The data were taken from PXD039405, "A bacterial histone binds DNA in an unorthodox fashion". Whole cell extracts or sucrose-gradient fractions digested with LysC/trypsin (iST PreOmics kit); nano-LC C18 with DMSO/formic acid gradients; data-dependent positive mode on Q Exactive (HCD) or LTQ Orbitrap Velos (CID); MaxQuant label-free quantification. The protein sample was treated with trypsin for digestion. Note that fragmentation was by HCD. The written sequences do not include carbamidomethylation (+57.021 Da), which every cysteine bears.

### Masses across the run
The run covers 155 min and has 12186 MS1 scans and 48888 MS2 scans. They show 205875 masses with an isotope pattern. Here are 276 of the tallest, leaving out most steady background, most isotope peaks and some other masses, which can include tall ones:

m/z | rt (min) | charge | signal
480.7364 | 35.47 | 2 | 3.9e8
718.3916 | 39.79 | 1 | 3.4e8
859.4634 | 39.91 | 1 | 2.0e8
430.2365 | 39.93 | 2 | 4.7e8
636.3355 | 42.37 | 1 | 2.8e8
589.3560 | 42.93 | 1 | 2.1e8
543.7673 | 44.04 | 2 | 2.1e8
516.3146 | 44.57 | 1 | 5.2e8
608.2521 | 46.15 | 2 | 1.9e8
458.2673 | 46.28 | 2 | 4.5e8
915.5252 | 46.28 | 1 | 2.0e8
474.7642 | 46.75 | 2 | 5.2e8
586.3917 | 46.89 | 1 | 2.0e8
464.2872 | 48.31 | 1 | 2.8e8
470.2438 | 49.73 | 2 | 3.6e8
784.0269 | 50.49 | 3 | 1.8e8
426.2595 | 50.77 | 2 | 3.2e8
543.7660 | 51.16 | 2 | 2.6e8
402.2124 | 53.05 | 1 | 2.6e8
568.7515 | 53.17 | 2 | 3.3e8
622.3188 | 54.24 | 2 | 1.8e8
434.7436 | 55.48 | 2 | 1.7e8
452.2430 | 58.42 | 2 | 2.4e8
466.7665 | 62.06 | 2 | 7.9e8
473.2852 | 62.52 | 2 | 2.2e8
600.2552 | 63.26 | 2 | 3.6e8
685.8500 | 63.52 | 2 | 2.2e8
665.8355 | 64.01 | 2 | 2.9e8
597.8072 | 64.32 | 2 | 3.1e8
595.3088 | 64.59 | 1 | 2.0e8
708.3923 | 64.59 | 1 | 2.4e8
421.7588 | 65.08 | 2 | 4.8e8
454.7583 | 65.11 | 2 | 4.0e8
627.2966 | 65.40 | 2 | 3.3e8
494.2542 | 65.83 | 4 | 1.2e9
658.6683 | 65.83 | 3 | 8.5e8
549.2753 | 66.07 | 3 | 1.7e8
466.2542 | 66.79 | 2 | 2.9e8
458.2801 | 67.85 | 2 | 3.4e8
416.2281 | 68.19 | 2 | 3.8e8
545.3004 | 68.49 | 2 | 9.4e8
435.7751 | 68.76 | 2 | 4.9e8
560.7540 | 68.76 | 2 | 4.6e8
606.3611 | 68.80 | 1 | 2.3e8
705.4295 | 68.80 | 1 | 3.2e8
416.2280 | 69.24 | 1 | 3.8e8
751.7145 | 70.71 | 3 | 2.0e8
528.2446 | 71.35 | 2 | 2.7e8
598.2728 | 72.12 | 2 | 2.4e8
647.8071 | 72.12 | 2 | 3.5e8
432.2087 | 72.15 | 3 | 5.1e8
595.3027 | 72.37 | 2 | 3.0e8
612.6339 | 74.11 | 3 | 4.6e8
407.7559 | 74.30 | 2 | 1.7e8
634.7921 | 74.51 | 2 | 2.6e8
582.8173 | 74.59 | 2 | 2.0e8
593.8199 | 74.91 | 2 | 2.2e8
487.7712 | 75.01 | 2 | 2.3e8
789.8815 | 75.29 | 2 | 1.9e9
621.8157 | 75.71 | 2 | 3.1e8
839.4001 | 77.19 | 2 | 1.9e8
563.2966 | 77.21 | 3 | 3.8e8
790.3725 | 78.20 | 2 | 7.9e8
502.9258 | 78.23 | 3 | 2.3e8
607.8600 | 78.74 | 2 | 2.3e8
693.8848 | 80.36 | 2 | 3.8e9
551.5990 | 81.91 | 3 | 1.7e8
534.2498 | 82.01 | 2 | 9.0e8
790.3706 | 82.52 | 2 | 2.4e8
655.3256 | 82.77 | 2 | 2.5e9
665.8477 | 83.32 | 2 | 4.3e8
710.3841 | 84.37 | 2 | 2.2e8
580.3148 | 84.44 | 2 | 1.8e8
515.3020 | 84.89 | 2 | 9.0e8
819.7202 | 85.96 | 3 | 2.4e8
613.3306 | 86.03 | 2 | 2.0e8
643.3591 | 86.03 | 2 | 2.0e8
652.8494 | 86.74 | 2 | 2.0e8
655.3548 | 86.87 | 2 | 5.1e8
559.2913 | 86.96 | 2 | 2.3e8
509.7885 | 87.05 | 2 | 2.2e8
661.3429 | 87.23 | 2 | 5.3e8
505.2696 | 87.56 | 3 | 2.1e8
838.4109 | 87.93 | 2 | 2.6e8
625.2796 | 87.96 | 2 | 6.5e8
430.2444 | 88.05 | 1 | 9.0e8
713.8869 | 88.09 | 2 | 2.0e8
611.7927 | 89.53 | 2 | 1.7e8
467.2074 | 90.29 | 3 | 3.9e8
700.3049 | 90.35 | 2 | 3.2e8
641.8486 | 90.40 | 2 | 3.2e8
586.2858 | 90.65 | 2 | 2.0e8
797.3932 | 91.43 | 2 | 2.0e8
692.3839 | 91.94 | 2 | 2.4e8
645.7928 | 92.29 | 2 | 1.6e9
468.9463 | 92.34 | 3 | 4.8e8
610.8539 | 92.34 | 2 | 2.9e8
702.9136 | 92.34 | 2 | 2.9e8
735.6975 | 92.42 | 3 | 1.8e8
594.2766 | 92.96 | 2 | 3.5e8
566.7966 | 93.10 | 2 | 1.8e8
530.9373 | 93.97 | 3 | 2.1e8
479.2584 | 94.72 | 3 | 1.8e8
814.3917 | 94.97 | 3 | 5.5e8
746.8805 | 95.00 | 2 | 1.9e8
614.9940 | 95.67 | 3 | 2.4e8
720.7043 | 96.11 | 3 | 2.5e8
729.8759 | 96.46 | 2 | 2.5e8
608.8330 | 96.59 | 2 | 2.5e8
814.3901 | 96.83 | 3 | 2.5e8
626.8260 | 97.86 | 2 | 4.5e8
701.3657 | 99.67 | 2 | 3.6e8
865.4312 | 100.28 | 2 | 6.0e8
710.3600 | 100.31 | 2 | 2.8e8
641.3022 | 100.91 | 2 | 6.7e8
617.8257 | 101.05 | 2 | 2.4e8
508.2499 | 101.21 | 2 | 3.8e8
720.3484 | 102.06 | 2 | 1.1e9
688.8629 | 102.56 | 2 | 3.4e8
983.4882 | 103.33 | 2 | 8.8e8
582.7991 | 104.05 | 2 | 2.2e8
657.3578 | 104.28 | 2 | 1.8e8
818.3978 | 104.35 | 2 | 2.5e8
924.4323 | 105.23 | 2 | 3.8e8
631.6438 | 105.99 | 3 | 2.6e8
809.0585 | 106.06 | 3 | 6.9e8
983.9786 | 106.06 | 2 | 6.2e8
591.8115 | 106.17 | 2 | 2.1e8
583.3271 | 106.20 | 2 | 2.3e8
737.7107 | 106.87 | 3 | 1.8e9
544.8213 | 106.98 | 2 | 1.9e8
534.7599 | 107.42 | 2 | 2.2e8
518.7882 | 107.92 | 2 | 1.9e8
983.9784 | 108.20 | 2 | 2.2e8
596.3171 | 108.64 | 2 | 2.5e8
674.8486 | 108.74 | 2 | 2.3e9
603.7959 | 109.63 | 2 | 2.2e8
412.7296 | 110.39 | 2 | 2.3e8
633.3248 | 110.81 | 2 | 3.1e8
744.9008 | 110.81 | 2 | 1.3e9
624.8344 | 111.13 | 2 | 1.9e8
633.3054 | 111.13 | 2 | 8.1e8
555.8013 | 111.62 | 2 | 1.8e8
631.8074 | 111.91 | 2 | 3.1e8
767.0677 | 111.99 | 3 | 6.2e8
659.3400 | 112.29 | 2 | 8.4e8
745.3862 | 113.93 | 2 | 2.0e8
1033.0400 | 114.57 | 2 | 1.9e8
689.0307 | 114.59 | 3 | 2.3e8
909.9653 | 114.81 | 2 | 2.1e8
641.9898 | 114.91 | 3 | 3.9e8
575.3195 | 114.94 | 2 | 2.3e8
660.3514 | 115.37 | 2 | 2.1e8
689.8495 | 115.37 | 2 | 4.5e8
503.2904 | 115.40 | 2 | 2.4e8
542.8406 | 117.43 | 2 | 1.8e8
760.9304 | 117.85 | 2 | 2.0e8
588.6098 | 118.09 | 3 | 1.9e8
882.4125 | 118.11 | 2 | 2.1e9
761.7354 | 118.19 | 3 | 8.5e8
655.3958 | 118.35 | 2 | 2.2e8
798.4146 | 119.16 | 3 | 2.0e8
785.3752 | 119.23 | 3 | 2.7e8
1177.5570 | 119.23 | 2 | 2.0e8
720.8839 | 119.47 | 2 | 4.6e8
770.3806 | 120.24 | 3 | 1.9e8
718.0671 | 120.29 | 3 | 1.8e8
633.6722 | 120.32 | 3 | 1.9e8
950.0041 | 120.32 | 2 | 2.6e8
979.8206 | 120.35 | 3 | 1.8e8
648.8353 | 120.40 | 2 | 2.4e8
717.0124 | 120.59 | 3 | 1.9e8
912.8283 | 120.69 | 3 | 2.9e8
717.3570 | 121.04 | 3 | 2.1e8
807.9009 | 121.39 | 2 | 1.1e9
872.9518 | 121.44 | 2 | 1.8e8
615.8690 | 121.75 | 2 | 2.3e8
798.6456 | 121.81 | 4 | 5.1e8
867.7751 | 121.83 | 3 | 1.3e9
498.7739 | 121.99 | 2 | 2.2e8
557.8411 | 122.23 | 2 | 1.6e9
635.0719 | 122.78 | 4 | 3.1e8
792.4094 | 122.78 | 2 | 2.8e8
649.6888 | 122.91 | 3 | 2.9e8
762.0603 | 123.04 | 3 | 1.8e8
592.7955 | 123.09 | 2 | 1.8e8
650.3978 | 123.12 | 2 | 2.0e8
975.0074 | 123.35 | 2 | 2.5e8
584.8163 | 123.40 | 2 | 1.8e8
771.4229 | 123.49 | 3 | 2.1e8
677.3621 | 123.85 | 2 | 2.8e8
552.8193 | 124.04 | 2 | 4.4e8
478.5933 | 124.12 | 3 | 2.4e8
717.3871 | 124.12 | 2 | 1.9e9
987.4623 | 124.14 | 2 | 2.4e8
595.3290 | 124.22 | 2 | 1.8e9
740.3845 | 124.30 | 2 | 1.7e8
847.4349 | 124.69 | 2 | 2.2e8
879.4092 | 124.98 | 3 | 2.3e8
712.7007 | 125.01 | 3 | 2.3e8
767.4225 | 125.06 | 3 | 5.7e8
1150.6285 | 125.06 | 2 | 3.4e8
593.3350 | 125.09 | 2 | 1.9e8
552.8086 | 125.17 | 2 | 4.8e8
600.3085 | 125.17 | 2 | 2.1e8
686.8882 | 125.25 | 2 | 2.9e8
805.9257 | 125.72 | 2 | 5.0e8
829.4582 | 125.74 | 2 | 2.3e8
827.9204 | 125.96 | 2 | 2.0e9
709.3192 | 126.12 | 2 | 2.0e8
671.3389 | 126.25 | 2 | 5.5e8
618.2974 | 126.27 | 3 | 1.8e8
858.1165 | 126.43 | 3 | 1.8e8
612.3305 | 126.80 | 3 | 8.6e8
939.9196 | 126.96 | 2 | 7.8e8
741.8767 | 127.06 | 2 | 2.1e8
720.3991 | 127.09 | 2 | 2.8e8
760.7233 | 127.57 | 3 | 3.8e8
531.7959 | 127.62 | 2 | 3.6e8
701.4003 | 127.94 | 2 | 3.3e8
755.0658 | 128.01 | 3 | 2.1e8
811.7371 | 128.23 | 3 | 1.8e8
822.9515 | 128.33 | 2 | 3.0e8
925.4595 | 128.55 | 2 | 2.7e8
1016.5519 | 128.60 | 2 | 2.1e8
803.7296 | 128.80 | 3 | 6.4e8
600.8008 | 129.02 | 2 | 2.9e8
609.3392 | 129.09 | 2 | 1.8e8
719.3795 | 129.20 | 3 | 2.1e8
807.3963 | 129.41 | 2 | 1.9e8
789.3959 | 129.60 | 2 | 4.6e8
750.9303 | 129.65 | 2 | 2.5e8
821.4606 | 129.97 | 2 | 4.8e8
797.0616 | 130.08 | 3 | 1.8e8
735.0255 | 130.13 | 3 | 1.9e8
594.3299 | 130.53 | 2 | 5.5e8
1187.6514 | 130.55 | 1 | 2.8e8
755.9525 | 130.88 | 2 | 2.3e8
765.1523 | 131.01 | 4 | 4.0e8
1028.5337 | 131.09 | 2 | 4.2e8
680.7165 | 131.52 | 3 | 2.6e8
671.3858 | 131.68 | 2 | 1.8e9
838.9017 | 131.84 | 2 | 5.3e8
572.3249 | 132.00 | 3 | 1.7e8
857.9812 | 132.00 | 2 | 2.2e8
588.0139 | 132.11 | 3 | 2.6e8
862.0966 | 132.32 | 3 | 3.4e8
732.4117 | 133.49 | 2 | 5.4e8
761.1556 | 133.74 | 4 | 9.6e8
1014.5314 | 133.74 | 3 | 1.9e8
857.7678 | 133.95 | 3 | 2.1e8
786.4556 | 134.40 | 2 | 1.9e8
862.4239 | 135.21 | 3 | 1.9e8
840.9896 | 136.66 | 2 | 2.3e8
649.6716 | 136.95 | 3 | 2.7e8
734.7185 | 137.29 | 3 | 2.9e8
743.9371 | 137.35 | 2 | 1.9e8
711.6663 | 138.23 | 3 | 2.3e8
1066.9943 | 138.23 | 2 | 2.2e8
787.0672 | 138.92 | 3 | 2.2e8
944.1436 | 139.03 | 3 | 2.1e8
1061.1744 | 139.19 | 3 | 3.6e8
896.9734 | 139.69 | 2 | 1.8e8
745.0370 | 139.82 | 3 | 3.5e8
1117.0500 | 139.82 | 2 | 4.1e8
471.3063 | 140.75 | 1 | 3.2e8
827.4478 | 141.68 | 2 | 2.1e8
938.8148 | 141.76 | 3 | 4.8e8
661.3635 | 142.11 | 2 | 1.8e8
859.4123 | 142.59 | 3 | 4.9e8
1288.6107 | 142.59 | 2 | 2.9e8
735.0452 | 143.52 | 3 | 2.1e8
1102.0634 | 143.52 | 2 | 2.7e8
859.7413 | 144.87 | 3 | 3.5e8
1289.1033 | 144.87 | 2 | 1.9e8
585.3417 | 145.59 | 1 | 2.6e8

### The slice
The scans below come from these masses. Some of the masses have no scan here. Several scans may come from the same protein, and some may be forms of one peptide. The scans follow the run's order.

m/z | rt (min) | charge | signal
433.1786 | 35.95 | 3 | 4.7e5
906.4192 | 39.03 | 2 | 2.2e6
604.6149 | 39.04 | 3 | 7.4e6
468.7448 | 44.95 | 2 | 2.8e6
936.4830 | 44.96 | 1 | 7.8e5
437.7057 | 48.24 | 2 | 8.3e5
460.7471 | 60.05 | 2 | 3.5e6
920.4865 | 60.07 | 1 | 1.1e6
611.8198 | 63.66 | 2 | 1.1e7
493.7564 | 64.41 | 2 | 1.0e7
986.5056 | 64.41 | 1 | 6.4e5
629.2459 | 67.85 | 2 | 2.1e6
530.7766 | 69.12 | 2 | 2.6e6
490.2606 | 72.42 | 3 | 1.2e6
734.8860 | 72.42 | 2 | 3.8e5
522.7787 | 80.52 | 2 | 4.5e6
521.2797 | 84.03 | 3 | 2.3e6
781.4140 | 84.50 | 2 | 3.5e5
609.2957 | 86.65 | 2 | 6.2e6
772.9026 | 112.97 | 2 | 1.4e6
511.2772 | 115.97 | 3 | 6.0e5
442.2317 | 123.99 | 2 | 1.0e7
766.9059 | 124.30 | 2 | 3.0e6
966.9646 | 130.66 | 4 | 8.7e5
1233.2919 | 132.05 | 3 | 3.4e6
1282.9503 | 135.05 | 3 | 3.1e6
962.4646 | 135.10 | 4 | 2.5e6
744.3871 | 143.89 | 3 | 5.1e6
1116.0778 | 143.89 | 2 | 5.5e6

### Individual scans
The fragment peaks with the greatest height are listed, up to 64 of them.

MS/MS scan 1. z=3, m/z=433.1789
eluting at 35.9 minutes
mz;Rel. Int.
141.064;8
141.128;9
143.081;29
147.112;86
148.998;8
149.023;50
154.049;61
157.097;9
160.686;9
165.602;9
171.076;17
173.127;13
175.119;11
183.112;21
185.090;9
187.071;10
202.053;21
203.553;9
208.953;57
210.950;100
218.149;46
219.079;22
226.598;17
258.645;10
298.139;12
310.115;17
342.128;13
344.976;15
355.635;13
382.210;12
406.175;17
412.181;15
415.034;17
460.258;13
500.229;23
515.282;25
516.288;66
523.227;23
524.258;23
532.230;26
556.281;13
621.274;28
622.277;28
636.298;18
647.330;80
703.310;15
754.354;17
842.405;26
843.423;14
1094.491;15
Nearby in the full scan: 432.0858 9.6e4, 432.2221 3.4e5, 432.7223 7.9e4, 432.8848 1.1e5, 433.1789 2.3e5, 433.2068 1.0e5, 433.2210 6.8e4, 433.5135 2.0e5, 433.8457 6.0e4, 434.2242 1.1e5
Peak labels:
- 147.112: y1 +K
- 524.258: y4 +M[Oxidation]MV
- 754.354: y6 +TE
- 532.230: y9 2+ +GDH
- 460.258: y4-CH4SO
- 500.229: y9-CH4SO 2+
- 523.227: y9-H2O 2+
- 171.076: b2-CH4SO
Sequence: SM[Oxidation]GDHTEM[Oxidation]MVK, low or SM[Oxidation]GDHTEMM[Oxidation]VK, very low
The doubt is over which residue is modified.

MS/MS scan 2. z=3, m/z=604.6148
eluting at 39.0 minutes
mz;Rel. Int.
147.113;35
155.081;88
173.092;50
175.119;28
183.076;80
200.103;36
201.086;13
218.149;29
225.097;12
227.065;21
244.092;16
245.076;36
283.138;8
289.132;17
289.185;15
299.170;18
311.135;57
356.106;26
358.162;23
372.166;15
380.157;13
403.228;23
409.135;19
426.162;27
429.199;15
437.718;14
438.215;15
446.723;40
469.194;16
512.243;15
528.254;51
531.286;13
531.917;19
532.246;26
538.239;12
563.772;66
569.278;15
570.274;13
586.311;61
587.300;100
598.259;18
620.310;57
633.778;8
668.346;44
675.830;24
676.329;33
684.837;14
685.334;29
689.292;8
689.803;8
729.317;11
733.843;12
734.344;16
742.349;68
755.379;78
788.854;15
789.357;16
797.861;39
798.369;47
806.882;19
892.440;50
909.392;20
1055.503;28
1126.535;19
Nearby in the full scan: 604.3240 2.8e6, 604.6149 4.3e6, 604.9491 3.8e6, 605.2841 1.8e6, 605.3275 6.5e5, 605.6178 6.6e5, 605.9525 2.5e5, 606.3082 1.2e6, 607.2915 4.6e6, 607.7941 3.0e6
Peak labels:
- 147.113: y1 +K
- 218.149: y2 +A
- 289.185: y3 +A
- 403.228: y4 +N
- 531.286: y5 +Q
- 668.346: y6 +H
- 755.379: y7 +S
- 892.440: y8 +H
- 446.723: y8 2+
- 1055.503: y9 +Y
- 528.254: y9 2+
- 1126.535: y10 +A
- 563.772: y10 2+
- 620.310: y11 2+ +L
- 684.837: y12 2+ +E
- 742.349: y13 2+ +D
- 201.086: b2 +EA
- 797.861: b14 2+
- 437.718: y8-H2O 2+
- 438.215: y8-NH3 2+
- 675.830: y12-H2O 2+
- 676.329: y12-NH3 2+
- 733.843: y13-NH3 2+
- 183.076: b2-H2O
- 311.135: b3-H2O
- 426.162: b4-H2O
- 788.854: b14-H2O 2+
- 173.092: a2
- 200.103: int AQ
- 225.097: int HS
- 227.065: int DE-H2O
- 244.092: int QD
- 245.076: int DE
- 358.162: int DEL
- 372.166: int AYH
- 429.199: int DELA
- 734.344: y13-NH3 2+ iso1
- 789.357: b14-H2O 2+ iso1
- 798.369: b14 2+ iso1
Sequence: EAQDELAYHSHQNAAK, very high

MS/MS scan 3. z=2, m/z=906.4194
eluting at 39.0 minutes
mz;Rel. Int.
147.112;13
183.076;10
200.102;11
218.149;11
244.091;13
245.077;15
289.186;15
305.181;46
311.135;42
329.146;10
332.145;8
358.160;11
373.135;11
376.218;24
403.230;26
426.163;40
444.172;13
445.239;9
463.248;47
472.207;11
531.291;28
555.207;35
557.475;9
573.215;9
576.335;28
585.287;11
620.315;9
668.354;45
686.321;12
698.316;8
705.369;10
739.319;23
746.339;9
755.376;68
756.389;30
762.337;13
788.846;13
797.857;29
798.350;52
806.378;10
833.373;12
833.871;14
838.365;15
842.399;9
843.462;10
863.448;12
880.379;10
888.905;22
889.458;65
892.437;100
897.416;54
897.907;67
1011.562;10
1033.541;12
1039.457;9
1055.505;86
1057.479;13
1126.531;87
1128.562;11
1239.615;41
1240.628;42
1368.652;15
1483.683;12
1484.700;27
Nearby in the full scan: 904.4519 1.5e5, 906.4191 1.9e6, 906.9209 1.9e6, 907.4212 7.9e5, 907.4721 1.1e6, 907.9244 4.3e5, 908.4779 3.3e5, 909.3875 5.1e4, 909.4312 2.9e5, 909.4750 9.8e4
The same neutral mass as scan 2, in a different charge state and at about the same time. The peaks in common include scan 2's y4, y5, y6, y7, y8, y9, y10 and y11 2+.
Peak labels:
- 147.112: y1 +K
- 218.149: y2 +A
- 289.186: y3 +A
- 403.230: y4 +N
- 531.291: y5 +Q
- 668.354: y6 +H
- 755.376: y7 +S
- 892.437: y8 +H
- 1055.505: y9 +Y
- 1126.531: y10 +A
- 1239.615: y11 +L
- 620.315: y11 2+
- 1368.652: y12 +E
- 1483.683: y13 +D
- 806.378: y14 2+ +Q
- 329.146: b3 +EAQ
- 444.172: b4 +D
- 573.215: b5 +E
- 1057.479: b9
- 762.337: b13 2+
- 797.857: b14 2+ +A
- 833.373: b15 2+ +A
- 183.076: b2-H2O
- 311.135: b3-H2O
- 426.163: b4-H2O
- 555.207: b5-H2O
- 739.319: b7-H2O
- 1039.457: b9-H2O
- 788.846: b14-H2O 2+
- 897.416: parent-H2O 2+
- 897.907: parent-NH3 2+
- 200.102: int AQ
- 244.091: int QD
- 245.077: int DE
- 358.160: int DEL
- 373.135: int QDE
- 833.871: b15 2+ iso1
- 1240.628: y11 iso1
Sequence: EAQDELAYHSHQNAAK, very high

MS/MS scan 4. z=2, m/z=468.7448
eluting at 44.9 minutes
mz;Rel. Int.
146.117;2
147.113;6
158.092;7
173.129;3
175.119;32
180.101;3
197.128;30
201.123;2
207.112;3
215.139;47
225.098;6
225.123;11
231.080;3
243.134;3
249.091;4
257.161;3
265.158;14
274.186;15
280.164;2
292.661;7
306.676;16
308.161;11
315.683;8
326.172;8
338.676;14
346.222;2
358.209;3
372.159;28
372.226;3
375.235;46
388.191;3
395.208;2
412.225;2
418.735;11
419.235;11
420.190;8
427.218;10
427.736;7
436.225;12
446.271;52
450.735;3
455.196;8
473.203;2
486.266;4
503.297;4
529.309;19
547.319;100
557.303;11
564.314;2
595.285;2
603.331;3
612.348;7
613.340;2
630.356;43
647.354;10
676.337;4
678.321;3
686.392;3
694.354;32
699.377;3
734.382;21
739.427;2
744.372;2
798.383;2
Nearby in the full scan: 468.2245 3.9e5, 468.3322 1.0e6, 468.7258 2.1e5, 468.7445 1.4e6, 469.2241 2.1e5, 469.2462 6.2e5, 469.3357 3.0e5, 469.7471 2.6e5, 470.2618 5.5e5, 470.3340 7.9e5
Peak labels:
- 175.119: y1 +R
- 274.186: y2 +V
- 375.235: y3 +T
- 446.271: y4 +A
- 547.319: y5 +T
- 694.354: y6 +M[Oxidation]
- 243.134: b2 +EL
- 158.092: y1-NH3
- 257.161: y2-NH3
- 358.209: y3-NH3
- 529.309: y5-H2O
- 265.158: y5-H2O 2+
- 630.356: y6-CH4SO
- 676.337: y6-H2O
- 338.676: y6-H2O 2+
- 225.123: b2-H2O
- 326.172: b3-CH4SO
- 372.159: b3-H2O
- 427.218: b4-CH4SO
- 473.203: b4-H2O
- 215.139: a2
- 173.129: int TV-CO
- 201.123: int TV
- 231.080: int M[Oxidation]T-H2O
- 249.091: int M[Oxidation]T
Sequence: ELM[Oxidation]TATVR, very high

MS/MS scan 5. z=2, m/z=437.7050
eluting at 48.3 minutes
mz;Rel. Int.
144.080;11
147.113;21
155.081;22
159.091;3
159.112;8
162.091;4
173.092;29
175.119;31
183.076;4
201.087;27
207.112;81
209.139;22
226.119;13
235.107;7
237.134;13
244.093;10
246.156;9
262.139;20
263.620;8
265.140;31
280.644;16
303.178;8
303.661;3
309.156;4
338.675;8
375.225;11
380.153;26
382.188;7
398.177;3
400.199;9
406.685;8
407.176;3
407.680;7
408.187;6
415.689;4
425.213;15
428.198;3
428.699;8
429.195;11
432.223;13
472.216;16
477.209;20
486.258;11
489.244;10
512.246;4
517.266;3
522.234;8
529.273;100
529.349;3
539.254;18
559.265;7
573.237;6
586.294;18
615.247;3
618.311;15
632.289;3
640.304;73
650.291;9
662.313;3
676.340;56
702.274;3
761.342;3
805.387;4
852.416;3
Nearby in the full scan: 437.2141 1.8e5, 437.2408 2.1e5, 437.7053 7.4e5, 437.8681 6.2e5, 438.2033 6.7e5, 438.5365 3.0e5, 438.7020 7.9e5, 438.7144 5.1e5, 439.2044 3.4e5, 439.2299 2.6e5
Peak labels:
- 175.119: y1 +R
- 425.213: y3 +YS
- 539.254: y4 +N
- 640.304: y5 +T
- 235.107: b2 +SF
- 408.187: y3-NH3
- 522.234: y4-NH3
- 207.112: a2
- 428.699: parent-H2O 2+
- 429.195: parent-NH3 2+
Sequence: SFTNYSR, high

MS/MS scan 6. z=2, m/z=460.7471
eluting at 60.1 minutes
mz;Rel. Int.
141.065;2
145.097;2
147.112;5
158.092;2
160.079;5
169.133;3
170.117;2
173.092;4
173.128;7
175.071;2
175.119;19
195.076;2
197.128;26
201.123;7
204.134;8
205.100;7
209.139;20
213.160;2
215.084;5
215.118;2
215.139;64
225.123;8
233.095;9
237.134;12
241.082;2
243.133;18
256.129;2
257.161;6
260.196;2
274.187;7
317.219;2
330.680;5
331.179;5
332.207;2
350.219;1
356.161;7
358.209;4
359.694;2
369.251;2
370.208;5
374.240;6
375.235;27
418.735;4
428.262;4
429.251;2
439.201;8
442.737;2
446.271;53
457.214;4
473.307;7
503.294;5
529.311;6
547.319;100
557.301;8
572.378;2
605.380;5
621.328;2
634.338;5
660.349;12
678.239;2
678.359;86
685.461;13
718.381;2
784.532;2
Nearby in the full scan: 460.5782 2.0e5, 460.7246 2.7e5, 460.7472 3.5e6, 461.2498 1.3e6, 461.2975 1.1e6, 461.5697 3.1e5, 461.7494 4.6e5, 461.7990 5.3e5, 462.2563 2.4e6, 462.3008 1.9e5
Against scan 4, the neutral mass is about 16.00 Da lighter. Shared peaks include scan 4's b2, y1, y2, y3, y4 and y5. Moved by the same mass: that scan's y6 to 678.359.
Peak labels:
- 175.119: y1 +R
- 274.187: y2 +V
- 375.235: y3 +T
- 446.271: y4 +A
- 547.319: y5 +T
- 678.359: y6 +M
- 243.133: b2 +EL
- 158.092: y1-NH3
- 257.161: y2-NH3
- 358.209: y3-NH3
- 428.262: y4-H2O
- 529.311: y5-H2O
- 660.349: y6-H2O
- 330.680: y6-H2O 2+
- 225.123: b2-H2O
- 356.161: b3-H2O
- 457.214: b4-H2O
- 215.139: a2
- 145.097: int TA-CO
- 173.092: int TA
- 173.128: int TV-CO
- 201.123: int TV
- 205.100: int MT-CO
- 215.084: int MT-H2O
- 233.095: int MT
Sequence: ELMTATVR, very high
Probable second peptide in the scan: HVIVVGLGK (2+), giving y1 147.112, y2 204.134, b2 237.134, y3 317.219, b3 350.219, y4 374.240, y5 473.307, y6 572.378, b6 605.380, y7 685.461, y8 784.532

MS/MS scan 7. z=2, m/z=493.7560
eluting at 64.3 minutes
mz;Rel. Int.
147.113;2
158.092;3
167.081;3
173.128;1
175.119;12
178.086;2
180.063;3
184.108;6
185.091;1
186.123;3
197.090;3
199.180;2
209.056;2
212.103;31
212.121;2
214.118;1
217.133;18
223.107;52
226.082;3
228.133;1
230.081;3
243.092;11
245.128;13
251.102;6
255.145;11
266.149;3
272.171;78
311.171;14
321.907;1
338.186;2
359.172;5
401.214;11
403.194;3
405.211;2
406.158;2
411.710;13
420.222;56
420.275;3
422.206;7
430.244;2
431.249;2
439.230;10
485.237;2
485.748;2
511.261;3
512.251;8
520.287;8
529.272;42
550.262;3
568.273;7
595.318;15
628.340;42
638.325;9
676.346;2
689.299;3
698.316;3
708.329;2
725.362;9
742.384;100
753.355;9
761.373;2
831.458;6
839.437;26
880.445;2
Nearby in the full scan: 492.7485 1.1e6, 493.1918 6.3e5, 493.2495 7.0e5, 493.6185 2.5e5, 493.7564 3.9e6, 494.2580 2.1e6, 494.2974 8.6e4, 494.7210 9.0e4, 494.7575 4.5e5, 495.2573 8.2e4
Peak labels:
- 175.119: y1 +R
- 272.171: y2 +P
- 401.214: y3 +E
- 529.272: y4 +Q
- 628.340: y5 +V
- 742.384: y6 +N
- 839.437: y7 +P
- 420.222: y7 2+
- 245.128: b2 +FP
- 359.172: b3 +N
- 158.092: y1-NH3
- 255.145: y2-NH3
- 511.261: y4-H2O
- 512.251: y4-NH3
- 725.362: y6-NH3
- 411.710: y7-NH3 2+
- 698.316: b6-NH3
- 217.133: a2
- 485.237: parent-NH3 2+
- 184.108: int PN-CO
- 186.123: int NV-CO
- 212.103: int PN
- 214.118: int NV
- 228.133: int VQ
- 311.171: int PNV
- 439.230: int PNVQ
- 568.273: int PNVQE
Sequence: FPNVQEPR, very high

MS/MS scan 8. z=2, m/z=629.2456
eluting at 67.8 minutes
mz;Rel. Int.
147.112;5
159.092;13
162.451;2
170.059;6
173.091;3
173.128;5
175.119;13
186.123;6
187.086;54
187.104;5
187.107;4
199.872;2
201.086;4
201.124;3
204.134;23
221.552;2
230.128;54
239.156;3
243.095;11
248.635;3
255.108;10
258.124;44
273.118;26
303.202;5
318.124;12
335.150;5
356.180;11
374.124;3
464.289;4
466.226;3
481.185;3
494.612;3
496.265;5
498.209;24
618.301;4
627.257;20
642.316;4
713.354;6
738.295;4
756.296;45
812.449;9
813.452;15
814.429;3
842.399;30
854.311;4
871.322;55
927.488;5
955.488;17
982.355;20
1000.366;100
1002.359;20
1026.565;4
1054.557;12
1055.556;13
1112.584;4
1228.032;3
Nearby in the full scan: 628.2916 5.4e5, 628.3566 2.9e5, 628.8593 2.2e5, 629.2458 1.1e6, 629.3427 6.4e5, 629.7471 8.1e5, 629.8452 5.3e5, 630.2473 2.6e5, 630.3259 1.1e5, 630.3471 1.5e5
Peak labels:
- 175.119: y1 +R
- 335.150: y2 +C
- 498.209: y3 +Y
- 627.257: y4 +E
- 756.296: y5 +E
- 871.322: y6 +D
- 1000.366: y7 +E
- 258.124: b2 +AW
- 318.124: y2-NH3
- 481.185: y3-NH3
- 738.295: y5-H2O
- 982.355: y7-H2O
- 230.128: a2
- 159.092: imm. W
Sequence: AWEDEEYCR, very high

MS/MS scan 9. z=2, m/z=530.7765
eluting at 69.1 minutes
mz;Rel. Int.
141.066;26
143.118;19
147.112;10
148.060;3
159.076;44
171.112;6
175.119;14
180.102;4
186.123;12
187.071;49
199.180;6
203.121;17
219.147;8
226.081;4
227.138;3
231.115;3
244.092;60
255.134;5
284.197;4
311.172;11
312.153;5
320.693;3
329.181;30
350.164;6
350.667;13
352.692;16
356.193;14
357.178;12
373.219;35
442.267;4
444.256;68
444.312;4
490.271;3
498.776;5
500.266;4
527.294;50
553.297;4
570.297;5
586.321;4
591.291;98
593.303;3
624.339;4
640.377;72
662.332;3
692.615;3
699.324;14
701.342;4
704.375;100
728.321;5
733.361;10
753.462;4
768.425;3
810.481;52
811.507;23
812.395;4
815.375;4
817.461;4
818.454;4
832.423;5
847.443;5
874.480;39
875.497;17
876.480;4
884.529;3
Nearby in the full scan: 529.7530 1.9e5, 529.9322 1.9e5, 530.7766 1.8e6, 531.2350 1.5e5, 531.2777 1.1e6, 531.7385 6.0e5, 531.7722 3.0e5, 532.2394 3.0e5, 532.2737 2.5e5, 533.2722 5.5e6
Peak labels:
- 175.119: y1 +R
- 373.219: y3 +PT
- 444.256: y4 +A
- 591.291: y5 +M[Oxidation]
- 704.375: y6 +L
- 352.692: y6 2+
- 817.461: y7 +L
- 874.480: y8 +G
- 187.071: b2 +GE
- 244.092: b3 +G
- 357.178: b4 +L
- 356.193: y3-NH3
- 527.294: y5-CH4SO
- 640.377: y6-CH4SO
- 320.693: y6-CH4SO 2+
- 753.462: y7-CH4SO
- 810.481: y8-CH4SO
- 226.081: b3-H2O
- 553.297: b6-CH4SO
- 624.339: b7-CH4SO
- 159.076: a2
- 329.181: a4
- 498.776: parent-CH4SO 2+
- 143.118: int GL-CO
- 171.112: int GL
- 284.197: int GLL
Sequence: GEGLLM[Oxidation]APTR, very high

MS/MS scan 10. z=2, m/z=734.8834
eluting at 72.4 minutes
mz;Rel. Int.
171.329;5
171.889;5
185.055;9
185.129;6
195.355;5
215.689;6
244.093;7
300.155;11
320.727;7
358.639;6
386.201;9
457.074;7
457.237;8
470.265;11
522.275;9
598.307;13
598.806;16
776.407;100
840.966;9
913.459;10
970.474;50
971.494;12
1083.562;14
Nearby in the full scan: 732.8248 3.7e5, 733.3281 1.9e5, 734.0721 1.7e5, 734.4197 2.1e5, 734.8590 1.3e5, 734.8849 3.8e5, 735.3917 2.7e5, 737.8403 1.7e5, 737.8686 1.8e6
Peak labels:
- 776.407: y8
- 913.459: y9 +H
- 457.237: y9 2+
- 970.474: y10 +G
- 1083.562: y11 +L
- 386.201: b5
- 185.129: int LA
Sequence: GGSLALGHPFAATGGR, high

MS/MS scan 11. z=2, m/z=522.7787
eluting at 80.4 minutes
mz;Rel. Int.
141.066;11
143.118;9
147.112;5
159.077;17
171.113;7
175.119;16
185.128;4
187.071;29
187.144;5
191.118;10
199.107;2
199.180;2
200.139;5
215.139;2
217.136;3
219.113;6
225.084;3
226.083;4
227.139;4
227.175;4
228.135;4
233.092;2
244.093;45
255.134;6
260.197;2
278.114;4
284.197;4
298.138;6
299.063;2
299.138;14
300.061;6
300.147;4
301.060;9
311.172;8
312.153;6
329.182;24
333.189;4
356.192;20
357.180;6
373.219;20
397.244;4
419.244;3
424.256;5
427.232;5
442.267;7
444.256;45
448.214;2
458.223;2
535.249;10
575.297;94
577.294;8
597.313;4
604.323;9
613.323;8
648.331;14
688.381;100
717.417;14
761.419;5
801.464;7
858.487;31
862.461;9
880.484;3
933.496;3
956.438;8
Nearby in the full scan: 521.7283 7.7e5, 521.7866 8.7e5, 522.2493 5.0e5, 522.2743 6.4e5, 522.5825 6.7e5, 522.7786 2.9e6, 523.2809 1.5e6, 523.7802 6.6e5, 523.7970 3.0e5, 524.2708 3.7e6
Against scan 9, this peptide measures about 16.00 Da lighter. Shared peaks include scan 9's b2, b3, b4, y1, y3 and y4. Moved by the same mass: scan 9's y5 to 575.297, y6 to 688.381, y7 to 801.464, y8 to 858.487.
Peak labels:
- 175.119: y1 +R
- 373.219: y3 +PT
- 444.256: y4 +A
- 575.297: y5 +M
- 688.381: y6 +L
- 801.464: y7 +L
- 858.487: y8 +G
- 187.071: b2 +GE
- 244.093: b3 +G
- 357.180: b4 +L
- 356.192: y3-NH3
- 427.232: y4-NH3
- 226.083: b3-H2O
- 159.077: a2
- 329.182: a4
- 143.118: int GL-CO
- 171.113: int GL
- 199.107: int PT
- 199.180: int LL-CO
- 227.175: int LL
- 284.197: int GLL
Sequence: GEGLLMAPTR, very high

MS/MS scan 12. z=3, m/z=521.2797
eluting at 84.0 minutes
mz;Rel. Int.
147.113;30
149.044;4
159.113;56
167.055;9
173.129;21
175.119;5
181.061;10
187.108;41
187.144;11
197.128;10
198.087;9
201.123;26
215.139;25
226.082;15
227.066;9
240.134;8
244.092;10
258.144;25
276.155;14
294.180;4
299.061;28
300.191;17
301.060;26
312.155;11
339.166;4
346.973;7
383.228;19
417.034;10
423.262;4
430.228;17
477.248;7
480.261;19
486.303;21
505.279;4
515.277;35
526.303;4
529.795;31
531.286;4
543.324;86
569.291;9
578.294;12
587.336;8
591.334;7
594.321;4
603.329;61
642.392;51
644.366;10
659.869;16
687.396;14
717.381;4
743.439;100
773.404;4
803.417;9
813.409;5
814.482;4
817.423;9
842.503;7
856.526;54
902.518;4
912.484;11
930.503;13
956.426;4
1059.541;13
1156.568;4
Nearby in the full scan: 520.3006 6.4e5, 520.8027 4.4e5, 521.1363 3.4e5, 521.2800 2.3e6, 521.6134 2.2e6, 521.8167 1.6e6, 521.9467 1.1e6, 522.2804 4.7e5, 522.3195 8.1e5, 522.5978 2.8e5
Peak labels:
- 147.113: y1 +K
- 276.155: y2 +E
- 591.334: y5 +TTL
- 803.417: y7 +PD
- 480.261: y8 2+ +R
- 529.795: y9 2+ +V
- 603.329: y10 2+ +F
- 659.869: y11 2+ +I
- 717.381: y12 2+ +D
- 244.092: b2 +QD
- 258.144: y2-H2O
- 594.321: y10-H2O 2+
- 226.082: b2-H2O
- 227.066: b2-NH3
- 339.166: b3-H2O
- 477.248: b8-H2O 2+
- 1156.568: b10-NH3
- 578.294: b10-H2O 2+
- 515.277: parent-H2O 3+
Sequence: QDIFVRPDTTLEK, very high

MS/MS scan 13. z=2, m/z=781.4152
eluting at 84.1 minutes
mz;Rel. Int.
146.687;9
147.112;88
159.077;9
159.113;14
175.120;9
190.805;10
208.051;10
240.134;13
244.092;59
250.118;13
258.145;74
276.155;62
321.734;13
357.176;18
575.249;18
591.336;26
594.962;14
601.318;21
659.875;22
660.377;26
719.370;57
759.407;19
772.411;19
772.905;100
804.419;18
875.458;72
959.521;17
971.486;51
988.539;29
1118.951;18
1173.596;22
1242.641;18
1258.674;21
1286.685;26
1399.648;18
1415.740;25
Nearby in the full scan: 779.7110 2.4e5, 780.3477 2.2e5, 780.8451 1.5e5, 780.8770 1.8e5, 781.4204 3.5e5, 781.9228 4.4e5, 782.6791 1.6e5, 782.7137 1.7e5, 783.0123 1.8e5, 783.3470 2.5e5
The same neutral mass as scan 12, at another charge and at about the same time. The peaks in common include scan 12's b2, y1, y2, y5 and y11 2+.
Peak labels:
- 147.112: y1 +K
- 276.155: y2 +E
- 591.336: y5 +TTL
- 959.521: y8 +RPD
- 659.875: y11 2+ +IFV
- 244.092: b2 +QD
- 357.176: b3 +I
- 759.407: b6 +FVR
- 971.486: b8 +PD
- 1173.596: b10 +TT
- 1286.685: b11 +L
- 1415.740: b12 +E
- 258.145: y2-H2O
- 1258.674: a11
- 772.411: parent-H2O 2+
- 772.905: parent-NH3 2+
- 660.377: y11 2+ iso1
Sequence: QDIFVRPDTTLEK, very high
Probable second peptide in the scan: LASDGMIGVGTTSPTR (2+), giving y1 175.120, b6 575.249, y7 719.370, y9 875.458, y10 988.539

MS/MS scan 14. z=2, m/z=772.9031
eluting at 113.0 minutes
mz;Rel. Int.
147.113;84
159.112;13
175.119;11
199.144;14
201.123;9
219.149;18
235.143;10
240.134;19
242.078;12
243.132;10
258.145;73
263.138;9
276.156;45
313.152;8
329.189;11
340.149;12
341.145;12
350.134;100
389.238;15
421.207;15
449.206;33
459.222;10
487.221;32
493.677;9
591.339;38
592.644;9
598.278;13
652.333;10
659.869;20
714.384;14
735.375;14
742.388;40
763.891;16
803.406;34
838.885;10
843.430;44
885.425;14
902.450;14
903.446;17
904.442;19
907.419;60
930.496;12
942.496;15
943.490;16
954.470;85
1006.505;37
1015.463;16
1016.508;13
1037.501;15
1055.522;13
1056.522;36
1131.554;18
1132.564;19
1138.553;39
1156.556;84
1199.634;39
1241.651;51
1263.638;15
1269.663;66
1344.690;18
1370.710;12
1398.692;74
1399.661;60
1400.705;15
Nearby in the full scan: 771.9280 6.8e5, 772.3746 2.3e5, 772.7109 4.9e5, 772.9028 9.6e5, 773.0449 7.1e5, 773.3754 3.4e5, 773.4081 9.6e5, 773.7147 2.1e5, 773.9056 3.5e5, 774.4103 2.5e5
Relative to scan 13, the neutral mass is about 17.02 Da lighter. Recurring here: that scan's y1, y2, y5 and y11 2+. Shifted by that mass: that scan's b3 to 340.149, b6 to 742.388, b8 to 954.470, b10 to 1156.556, b11 to 1269.663.
Peak labels:
- 147.113: y1 +K
- 276.156: y2 +E
- 389.238: y3 +L
- 591.339: y5 +TT
- 803.406: y7 +PD
- 659.869: y11 2+
- 340.149: b3 +[Gln->pyro-Glu]-QDI
- 487.221: b4 +F
- 742.388: b6 +VR
- 954.470: b8 +PD
- 1055.522: b9 +T
- 1156.556: b10 +T
- 1269.663: b11 +L
- 1398.692: b12 +E
- 258.145: y2-H2O
- 942.496: y8-NH3
- 1037.501: b9-H2O
- 1138.553: b10-H2O
- 459.222: a4
- 1241.651: a11
- 763.891: parent-H2O 2+
- 243.132: int LE
Sequence: [Gln->pyro-Glu]-QDIFVRPDTTLEK, very high

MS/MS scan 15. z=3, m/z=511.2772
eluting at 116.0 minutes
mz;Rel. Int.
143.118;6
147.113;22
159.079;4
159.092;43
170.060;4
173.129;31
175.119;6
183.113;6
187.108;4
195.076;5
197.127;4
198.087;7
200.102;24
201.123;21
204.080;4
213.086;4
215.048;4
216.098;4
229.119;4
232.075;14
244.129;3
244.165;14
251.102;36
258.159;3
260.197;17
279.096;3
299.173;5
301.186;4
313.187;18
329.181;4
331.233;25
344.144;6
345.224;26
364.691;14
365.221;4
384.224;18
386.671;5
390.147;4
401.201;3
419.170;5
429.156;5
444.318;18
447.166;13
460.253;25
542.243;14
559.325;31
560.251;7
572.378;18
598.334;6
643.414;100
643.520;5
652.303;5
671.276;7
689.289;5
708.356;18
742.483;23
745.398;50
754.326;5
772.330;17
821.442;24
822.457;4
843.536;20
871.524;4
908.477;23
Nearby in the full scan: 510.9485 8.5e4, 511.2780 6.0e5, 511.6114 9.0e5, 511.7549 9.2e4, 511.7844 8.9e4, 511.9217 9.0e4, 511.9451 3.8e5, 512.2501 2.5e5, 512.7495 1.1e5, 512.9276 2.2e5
Peak labels:
- 147.113: y1 +K
- 260.197: y2 +L
- 331.233: y3 +A
- 444.318: y4 +I
- 572.378: y5 +Q
- 643.414: y6 +A
- 742.483: y7 +V
- 843.536: y8 +T
- 232.075: b2 +AC
- 390.147: b4 +GT
- 447.166: b5 +G
- 560.251: b6 +L
- 689.289: b7 +E
- 429.156: b5-H2O
- 542.243: b6-H2O
- 671.276: b7-H2O
- 772.330: b8-H2O
- 204.080: a2
- 419.170: a5
- 198.087: int GTG-H2O
- 216.098: int GTG
- 299.173: int VAQ
- 313.187: int AQI
- 329.181: int GTGL
- 384.224: int AQIA
- 401.201: int TGLE
Sequence: ACGTGLETVAQIALK, very high

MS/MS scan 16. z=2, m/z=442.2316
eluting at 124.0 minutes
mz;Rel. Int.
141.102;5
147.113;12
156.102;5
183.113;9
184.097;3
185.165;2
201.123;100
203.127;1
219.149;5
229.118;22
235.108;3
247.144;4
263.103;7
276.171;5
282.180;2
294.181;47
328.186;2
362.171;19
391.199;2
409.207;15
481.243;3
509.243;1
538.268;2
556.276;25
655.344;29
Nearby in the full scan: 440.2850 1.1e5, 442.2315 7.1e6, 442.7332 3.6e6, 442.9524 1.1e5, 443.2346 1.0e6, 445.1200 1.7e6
Peak labels:
- 147.113: y1 +K
- 294.181: y2 +F
- 409.207: y3 +D
- 556.276: y4 +F
- 655.344: y5 +V
- 229.118: b2 +DL
- 328.186: b3 +V
- 276.171: y2-H2O
- 391.199: y3-H2O
- 538.268: y4-H2O
- 201.123: a2
- 219.149: int VF-CO
- 235.108: int FD-CO
- 247.144: int VF
- 263.103: int FD
- 362.171: int VFD
Sequence: DLVFDFK, very high

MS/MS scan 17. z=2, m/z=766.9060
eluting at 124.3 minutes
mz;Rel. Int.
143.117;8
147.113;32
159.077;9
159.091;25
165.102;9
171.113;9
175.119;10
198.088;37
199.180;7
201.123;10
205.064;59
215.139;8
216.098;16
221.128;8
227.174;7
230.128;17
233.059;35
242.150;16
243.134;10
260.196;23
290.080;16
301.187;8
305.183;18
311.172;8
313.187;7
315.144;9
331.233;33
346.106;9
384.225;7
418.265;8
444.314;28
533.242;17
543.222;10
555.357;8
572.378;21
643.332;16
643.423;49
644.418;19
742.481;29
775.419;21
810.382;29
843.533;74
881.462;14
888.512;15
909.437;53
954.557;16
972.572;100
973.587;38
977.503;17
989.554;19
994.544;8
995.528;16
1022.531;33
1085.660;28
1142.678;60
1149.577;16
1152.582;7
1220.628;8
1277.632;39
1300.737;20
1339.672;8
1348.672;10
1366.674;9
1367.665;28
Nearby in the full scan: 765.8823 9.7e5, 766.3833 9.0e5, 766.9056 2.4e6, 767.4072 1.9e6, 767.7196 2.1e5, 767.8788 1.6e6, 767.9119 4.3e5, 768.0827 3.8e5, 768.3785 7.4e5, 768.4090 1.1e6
Peak labels:
- 147.113: y1 +K
- 260.196: y2 +L
- 331.233: y3 +A
- 444.314: y4 +I
- 572.378: y5 +Q
- 643.423: y6 +A
- 742.481: y7 +V
- 843.533: y8 +T
- 972.572: y9 +E
- 1085.660: y10 +L
- 1142.678: y11 +G
- 1300.737: y13 +GT
- 555.357: y5-NH3
- 954.557: y9-H2O
- 198.088: int GTG-H2O
- 216.098: int GTG
- 313.187: int AQI
- 384.225: int AQIA
Sequence: ACGTGLETVAQIALK selected as M+1, high

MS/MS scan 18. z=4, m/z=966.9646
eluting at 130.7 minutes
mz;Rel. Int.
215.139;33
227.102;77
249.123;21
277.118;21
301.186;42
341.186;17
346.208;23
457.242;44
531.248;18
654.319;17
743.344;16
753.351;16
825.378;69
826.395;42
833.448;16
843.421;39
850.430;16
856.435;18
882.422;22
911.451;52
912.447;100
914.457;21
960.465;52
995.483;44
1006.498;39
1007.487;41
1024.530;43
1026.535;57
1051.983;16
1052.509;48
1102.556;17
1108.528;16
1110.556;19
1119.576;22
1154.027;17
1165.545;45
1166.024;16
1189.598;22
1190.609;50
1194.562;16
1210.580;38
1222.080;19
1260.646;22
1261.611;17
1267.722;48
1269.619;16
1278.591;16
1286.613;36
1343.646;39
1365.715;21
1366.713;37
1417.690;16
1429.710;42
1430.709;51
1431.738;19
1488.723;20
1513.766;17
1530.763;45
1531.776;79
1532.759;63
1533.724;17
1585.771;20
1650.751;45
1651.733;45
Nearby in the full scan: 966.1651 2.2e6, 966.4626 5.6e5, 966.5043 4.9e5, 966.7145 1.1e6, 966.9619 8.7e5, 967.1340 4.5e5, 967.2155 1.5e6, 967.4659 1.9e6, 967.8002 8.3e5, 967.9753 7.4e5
Peak labels:
- 346.208: y3 +AQK
- 825.378: y13 2+
- 995.483: y17 2+
- 1007.487: y28 3+
- 457.242: b5
- 843.421: b9
- 1343.646: b15
- 826.395: b9-NH3
- 1110.556: b13-NH3
Sequence: IASGQIESGIGGGTDTNSDIAGVLPHEFSWIM[Oxidation]MEAQK selected as M+2, very low or IASGQIESGIGGGTDTNSDIAGVLPHEFSWIMM[Oxidation]EAQK selected as M+2, very low or IASGQIESGIGGGTDTNSDIAGVLPHEFSW[Oxidation]IMMEAQK selected as M+2, very low
The doubt is over which residue is modified.

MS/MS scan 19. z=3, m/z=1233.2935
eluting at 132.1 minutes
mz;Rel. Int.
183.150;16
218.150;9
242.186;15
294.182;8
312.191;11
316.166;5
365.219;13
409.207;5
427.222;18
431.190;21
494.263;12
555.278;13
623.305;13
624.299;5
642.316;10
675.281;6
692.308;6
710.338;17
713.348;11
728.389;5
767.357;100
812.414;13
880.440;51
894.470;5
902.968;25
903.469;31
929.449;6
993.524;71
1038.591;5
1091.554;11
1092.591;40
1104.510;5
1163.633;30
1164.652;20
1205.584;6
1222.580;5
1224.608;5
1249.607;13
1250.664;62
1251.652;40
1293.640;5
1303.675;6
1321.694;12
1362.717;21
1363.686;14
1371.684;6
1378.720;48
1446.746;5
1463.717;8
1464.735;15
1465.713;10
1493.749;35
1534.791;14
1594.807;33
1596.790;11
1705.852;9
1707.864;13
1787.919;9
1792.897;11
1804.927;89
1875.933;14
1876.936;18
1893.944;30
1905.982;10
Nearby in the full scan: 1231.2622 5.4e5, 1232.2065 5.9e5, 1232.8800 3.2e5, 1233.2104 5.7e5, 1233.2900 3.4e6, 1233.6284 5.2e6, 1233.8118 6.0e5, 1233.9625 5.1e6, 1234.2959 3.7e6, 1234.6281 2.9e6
Peak labels:
- 218.150: y2 +AK
- 365.219: y3 +F
- 494.263: y4 +E
- 623.305: y5 +E
- 710.338: y6 +S
- 767.357: y7 +G
- 880.440: y8 +L
- 993.524: y9 +L
- 1092.591: y10 +V
- 1163.633: y11 +A
- 1250.664: y12 +S
- 1321.694: y13 +A
- 1378.720: y14 +G
- 1493.749: y15 +D
- 1594.807: y16 +T
- 1707.864: y17 +L
- 1804.927: y18 +P
- 902.968: y18 2+
- 1905.982: y19 +T
- 242.186: b2 +LK
- 1091.554: b10
- 1249.607: b12 +GT
- 1362.717: b13 +L
- 1534.791: b15 +TA
- 1705.852: b17 +GN
- 1792.897: b18 +S
- 1893.944: b19 +T
- 1224.608: b25 2+
- 1303.675: y13-H2O
- 1787.919: y18-NH3
- 1875.933: b19-H2O
- 294.182: int TPL-H2O
- 312.191: int TPL
- 316.166: int PAF
- 427.222: int PLTD
- 431.190: int PAFD
- 555.278: int PLTDGA
- 692.308: int PAFDFN
- 903.469: y18 2+ iso1
- 1876.936: b19-H2O iso1
Sequence: LKPAFDFNGTGTLTAGNSTPLTDGASAVLLGSEEFAK, very high

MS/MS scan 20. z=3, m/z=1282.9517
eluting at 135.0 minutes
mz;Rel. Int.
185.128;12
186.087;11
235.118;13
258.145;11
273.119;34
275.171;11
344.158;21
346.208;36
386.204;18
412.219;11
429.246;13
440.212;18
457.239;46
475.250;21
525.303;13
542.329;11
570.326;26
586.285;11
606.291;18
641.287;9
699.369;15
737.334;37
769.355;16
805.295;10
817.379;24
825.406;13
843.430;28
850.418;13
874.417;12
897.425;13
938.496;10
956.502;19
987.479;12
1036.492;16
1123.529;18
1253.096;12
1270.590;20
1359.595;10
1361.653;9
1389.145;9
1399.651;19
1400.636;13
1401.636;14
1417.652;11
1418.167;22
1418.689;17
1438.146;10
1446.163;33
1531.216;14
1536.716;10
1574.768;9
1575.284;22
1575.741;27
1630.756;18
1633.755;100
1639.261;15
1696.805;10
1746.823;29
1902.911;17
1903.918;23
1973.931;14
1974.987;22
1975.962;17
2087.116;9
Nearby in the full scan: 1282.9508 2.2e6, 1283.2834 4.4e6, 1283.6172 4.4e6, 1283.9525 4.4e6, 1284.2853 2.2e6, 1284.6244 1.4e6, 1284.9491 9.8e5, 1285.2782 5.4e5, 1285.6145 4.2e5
Peak labels:
- 275.171: y2 +QK
- 346.208: y3 +A
- 475.250: y4 +E
- 606.291: y5 +M
- 737.334: y6 +M
- 850.418: y7 +I
- 1036.492: y8 +W
- 1123.529: y9 +S
- 1270.590: y10 +F
- 1399.651: y11 +E
- 1536.716: y12 +H
- 1633.755: y13 +P
- 817.379: y13 2+
- 1746.823: y14 +L
- 1902.911: y16 +GV
- 1973.931: y17 +A
- 987.479: y17 2+
- 1389.145: y25 2+
- 1417.652: y26 2+ +G
- 1446.163: y27 2+ +G
- 1531.216: y29 2+ +GI
- 1574.768: y30 2+ +S
- 1639.261: y31 2+ +E
- 185.128: b2 +IA
- 457.239: b5 +SGQ
- 570.326: b6 +I
- 699.369: b7 +E
- 843.430: b9 +SG
- 956.502: b10 +I
- 258.145: y2-NH3
- 1630.756: y31-NH3 2+
- 440.212: b5-NH3
- 825.406: b9-H2O
- 938.496: b10-H2O
- 429.246: a5
- 542.329: a6
- 186.087: int GQ
- 235.118: int PH
- 273.119: int SGQ
- 344.158: int ASGQ
- 386.204: int SGQI
- 1903.918: y16 iso1
Sequence: IASGQIESGIGGGTDTNSDIAGVLPHEFSWIMMEAQK, very high

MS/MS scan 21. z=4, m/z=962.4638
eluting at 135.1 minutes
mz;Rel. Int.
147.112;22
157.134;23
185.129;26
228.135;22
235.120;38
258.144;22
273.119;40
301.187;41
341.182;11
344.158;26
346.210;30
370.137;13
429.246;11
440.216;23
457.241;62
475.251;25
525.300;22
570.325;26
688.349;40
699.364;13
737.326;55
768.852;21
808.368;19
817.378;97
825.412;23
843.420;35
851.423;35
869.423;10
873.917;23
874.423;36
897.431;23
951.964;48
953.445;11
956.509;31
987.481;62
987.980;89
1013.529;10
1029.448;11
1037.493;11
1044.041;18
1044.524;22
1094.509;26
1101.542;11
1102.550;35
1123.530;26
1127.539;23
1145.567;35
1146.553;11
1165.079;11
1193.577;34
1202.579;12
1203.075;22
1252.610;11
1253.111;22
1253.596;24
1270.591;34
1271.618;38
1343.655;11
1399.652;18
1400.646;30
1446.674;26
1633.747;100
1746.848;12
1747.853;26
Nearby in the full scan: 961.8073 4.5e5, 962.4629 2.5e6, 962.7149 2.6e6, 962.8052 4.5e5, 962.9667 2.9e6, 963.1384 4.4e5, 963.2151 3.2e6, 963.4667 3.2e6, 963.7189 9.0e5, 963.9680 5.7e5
The same neutral mass as scan 20, at another charge and at about the same time. Recurring here: that scan's y6, y9, y10, y11, y13, y13 2+, y14 and y17 2+.
Peak labels:
- 147.112: y1 +K
- 346.210: y3 +AQ
- 475.251: y4 +E
- 737.326: y6 +MM
- 1123.530: y9 +SWI
- 1270.591: y10 +F
- 1399.652: y11 +E
- 768.852: y12 2+ +H
- 1633.747: y13 +P
- 817.378: y13 2+
- 1746.848: y14 +L
- 873.917: y14 2+
- 951.964: y16 2+ +GV
- 987.481: y17 2+ +A
- 1044.041: y18 2+ +I
- 1101.542: y19 2+ +D
- 1252.610: y22 2+ +TNS
- 185.129: b2 +IA
- 457.241: b5 +SGQ
- 570.325: b6 +I
- 699.364: b7 +E
- 843.420: b9 +SG
- 956.509: b10 +I
- 1013.529: b11 +G
- 1343.655: b15
- 258.144: y2-NH3
- 808.368: y13-H2O 2+
- 1193.577: y21-NH3 2+
- 440.216: b5-NH3
- 825.412: b9-H2O
- 157.134: a2
- 429.246: a5
- 228.135: int GIG
- 235.120: int PH
- 273.119: int SGQ
- 344.158: int ASGQ
- 874.423: y14 2+ iso1
- 987.980: y17 2+ iso1
- 1253.111: y22 2+ iso1
- 1400.646: y11 iso1
Sequence: IASGQIESGIGGGTDTNSDIAGVLPHEFSWIMMEAQK, very high

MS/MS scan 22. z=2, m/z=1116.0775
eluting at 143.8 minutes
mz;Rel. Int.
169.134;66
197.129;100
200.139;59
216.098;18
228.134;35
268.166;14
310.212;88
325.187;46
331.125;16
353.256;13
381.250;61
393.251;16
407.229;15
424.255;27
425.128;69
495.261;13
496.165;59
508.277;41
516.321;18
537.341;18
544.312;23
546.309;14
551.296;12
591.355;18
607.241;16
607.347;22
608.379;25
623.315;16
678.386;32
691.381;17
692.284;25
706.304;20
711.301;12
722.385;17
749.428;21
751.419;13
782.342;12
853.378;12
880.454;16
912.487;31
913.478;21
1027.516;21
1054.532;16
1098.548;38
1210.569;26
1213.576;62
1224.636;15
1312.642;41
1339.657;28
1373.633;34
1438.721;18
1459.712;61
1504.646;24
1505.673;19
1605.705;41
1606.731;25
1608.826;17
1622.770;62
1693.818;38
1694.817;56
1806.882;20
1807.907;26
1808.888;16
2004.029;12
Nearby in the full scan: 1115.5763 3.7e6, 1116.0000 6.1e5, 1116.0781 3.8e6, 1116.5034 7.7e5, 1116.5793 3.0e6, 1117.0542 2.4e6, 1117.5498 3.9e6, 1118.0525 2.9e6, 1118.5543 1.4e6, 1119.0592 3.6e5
Peak labels:
- 393.251: y3 +FVK
- 508.277: y4 +D
- 607.347: y5 +V
- 678.386: y6 +A
- 749.428: y7 +A
- 912.487: y8 +Y
- 1027.516: y9 +D
- 1098.548: y10 +A
- 1213.576: y11 +D
- 1312.642: y12 +V
- 1459.712: y13 +F
- 1622.770: y14 +Y
- 1693.818: y15 +A
- 1806.882: y16 +L
- 228.134: b2 +NL
- 325.187: b3 +P
- 424.255: b4 +V
- 537.341: b5 +L
- 608.379: b6 +A
- 407.229: b4-NH3
- 591.355: b6-NH3
- 200.139: a2
- 310.212: int LPV
- 381.250: int PVLA
- 495.261: int LAYF
- 544.312: int PVLAY
- 691.381: int PVLAYF
- 1694.817: y15 iso1
Sequence: NLPVLAYFVDADYAAVDFVK selected as M+1, very high

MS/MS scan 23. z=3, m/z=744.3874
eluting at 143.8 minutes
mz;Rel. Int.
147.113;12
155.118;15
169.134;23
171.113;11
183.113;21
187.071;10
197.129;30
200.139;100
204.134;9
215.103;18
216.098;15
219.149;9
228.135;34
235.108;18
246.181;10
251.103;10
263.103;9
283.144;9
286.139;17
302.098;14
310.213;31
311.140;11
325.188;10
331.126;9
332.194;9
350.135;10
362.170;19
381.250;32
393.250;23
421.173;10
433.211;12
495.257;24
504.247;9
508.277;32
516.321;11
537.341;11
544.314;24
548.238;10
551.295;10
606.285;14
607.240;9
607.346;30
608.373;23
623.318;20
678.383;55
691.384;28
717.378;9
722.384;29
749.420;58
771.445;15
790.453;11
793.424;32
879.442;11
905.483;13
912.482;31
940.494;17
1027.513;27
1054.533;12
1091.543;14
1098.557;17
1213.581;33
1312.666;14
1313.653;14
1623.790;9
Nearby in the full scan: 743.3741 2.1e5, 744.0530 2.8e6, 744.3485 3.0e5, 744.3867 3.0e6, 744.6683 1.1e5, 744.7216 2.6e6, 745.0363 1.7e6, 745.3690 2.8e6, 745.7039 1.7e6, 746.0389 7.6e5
Peak labels:
- 147.113: y1 +K
- 246.181: y2 +V
- 393.250: y3 +F
- 197.129: y3 2+
- 508.277: y4 +D
- 607.346: y5 +V
- 678.383: y6 +A
- 749.420: y7 +A
- 912.482: y8 +Y
- 1027.513: y9 +D
- 1098.557: y10 +A
- 1213.581: y11 +D
- 228.135: b2 +NL
- 325.188: b3 +P
- 537.341: b5 +VL
- 608.373: b6 +A
- 771.445: b7 +Y
- 200.139: a2
- 171.113: int AV
- 187.071: int DA
- 215.103: int VD
- 235.108: int AY
- 263.103: int DF
- 283.144: int YF-CO
- 286.139: int VDA
- 302.098: int DAD
- 310.213: int LPV
- 311.140: int YF
- 350.135: int ADY
- 362.170: int FVD
- 381.250: int PVLA
- 421.173: int ADYA
- 433.211: int FVDA
- 544.314: int PVLAY
- 691.384: int PVLAYF
Sequence: NLPVLAYFVDADYAAVDFVK selected as M+1, very high

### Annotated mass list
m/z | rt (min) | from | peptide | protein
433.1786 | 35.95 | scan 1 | SM[Oxidation]GDHTEM[Oxidation]MVK (site uncertain) | Acetyl-CoA acyltransferase (Q6MLE2)
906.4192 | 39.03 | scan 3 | EAQDELAYHSHQNAAK | Acetyl-CoA acyltransferase (Q6MLE2)
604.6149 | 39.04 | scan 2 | EAQDELAYHSHQNAAK | Acetyl-CoA acyltransferase (Q6MLE2)
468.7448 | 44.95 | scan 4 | ELM[Oxidation]TATVR | Acetyl-CoA acyltransferase (Q6MLE2)
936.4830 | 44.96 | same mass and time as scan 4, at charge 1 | ELM[Oxidation]TATVR | Acetyl-CoA acyltransferase (Q6MLE2)
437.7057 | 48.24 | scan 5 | SFTNYSR | Acetyl-CoA acyltransferase (Q6MLE2)
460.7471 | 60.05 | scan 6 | ELMTATVR | Acetyl-CoA acyltransferase (Q6MLE2)
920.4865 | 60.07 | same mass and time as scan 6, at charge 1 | ELMTATVR | Acetyl-CoA acyltransferase (Q6MLE2)
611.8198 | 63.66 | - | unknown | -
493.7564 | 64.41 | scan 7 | FPNVQEPR | Acetyl-CoA acyltransferase (Q6MLE2)
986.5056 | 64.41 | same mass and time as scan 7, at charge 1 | FPNVQEPR | Acetyl-CoA acyltransferase (Q6MLE2)
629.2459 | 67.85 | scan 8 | AWEDEEYCR | Acetyl-CoA acyltransferase (Q6MLE2)
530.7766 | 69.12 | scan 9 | GEGLLM[Oxidation]APTR | Acetyl-CoA acyltransferase (Q6MLE2)
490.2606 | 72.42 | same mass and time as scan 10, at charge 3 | GGSLALGHPFAATGGR | Acetyl-CoA acyltransferase (Q6MLE2)
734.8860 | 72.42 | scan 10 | GGSLALGHPFAATGGR | Acetyl-CoA acyltransferase (Q6MLE2)
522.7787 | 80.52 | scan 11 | GEGLLMAPTR | Acetyl-CoA acyltransferase (Q6MLE2)
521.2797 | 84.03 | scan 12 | QDIFVRPDTTLEK | Acetyl-CoA acyltransferase (Q6MLE2)
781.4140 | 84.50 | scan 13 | QDIFVRPDTTLEK | Acetyl-CoA acyltransferase (Q6MLE2)
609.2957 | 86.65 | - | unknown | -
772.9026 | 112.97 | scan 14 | [Gln->pyro-Glu]-QDIFVRPDTTLEK | Acetyl-CoA acyltransferase (Q6MLE2)
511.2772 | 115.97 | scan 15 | ACGTGLETVAQIALK | Acetyl-CoA acyltransferase (Q6MLE2)
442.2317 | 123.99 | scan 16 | DLVFDFK | Acetyl-CoA acyltransferase (Q6MLE2)
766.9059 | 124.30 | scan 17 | ACGTGLETVAQIALK selected as M+1 | Acetyl-CoA acyltransferase (Q6MLE2)
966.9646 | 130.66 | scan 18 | IASGQIESGIGGGTDTNSDIAGVLPHEFSWIM[Oxidation]MEAQK selected as M+2 (only a guess) | Acetyl-CoA acyltransferase (Q6MLE2), if the peptide is right
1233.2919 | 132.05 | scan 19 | LKPAFDFNGTGTLTAGNSTPLTDGASAVLLGSEEFAK | Acetyl-CoA acyltransferase (Q6MLE2)
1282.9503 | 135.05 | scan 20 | IASGQIESGIGGGTDTNSDIAGVLPHEFSWIMMEAQK | Acetyl-CoA acyltransferase (Q6MLE2)
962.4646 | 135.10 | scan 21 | IASGQIESGIGGGTDTNSDIAGVLPHEFSWIMMEAQK | Acetyl-CoA acyltransferase (Q6MLE2)
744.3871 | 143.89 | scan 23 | NLPVLAYFVDADYAAVDFVK selected as M+1 | Acetyl-CoA acyltransferase (Q6MLE2)
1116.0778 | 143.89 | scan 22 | NLPVLAYFVDADYAAVDFVK selected as M+1 | Acetyl-CoA acyltransferase (Q6MLE2)

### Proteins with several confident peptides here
- Scans 1, 2, 3, 4, 5, 6, 7, 8, 9, 10, 11, 12, 13, 14, 15, 16, 17, 19, 20, 21, 22 and 23: 14 peptides of Acetyl-CoA acyltransferase (Bd2070, Q6MLE2). These scans cover residues 23-29, 34-41, 93-144, 167-174, 178-188, 195-210, 219-225, 229-241, 245-281, 284-313, 348-356 and 377-392 of its 427 residues. Scan 18 may belong here too.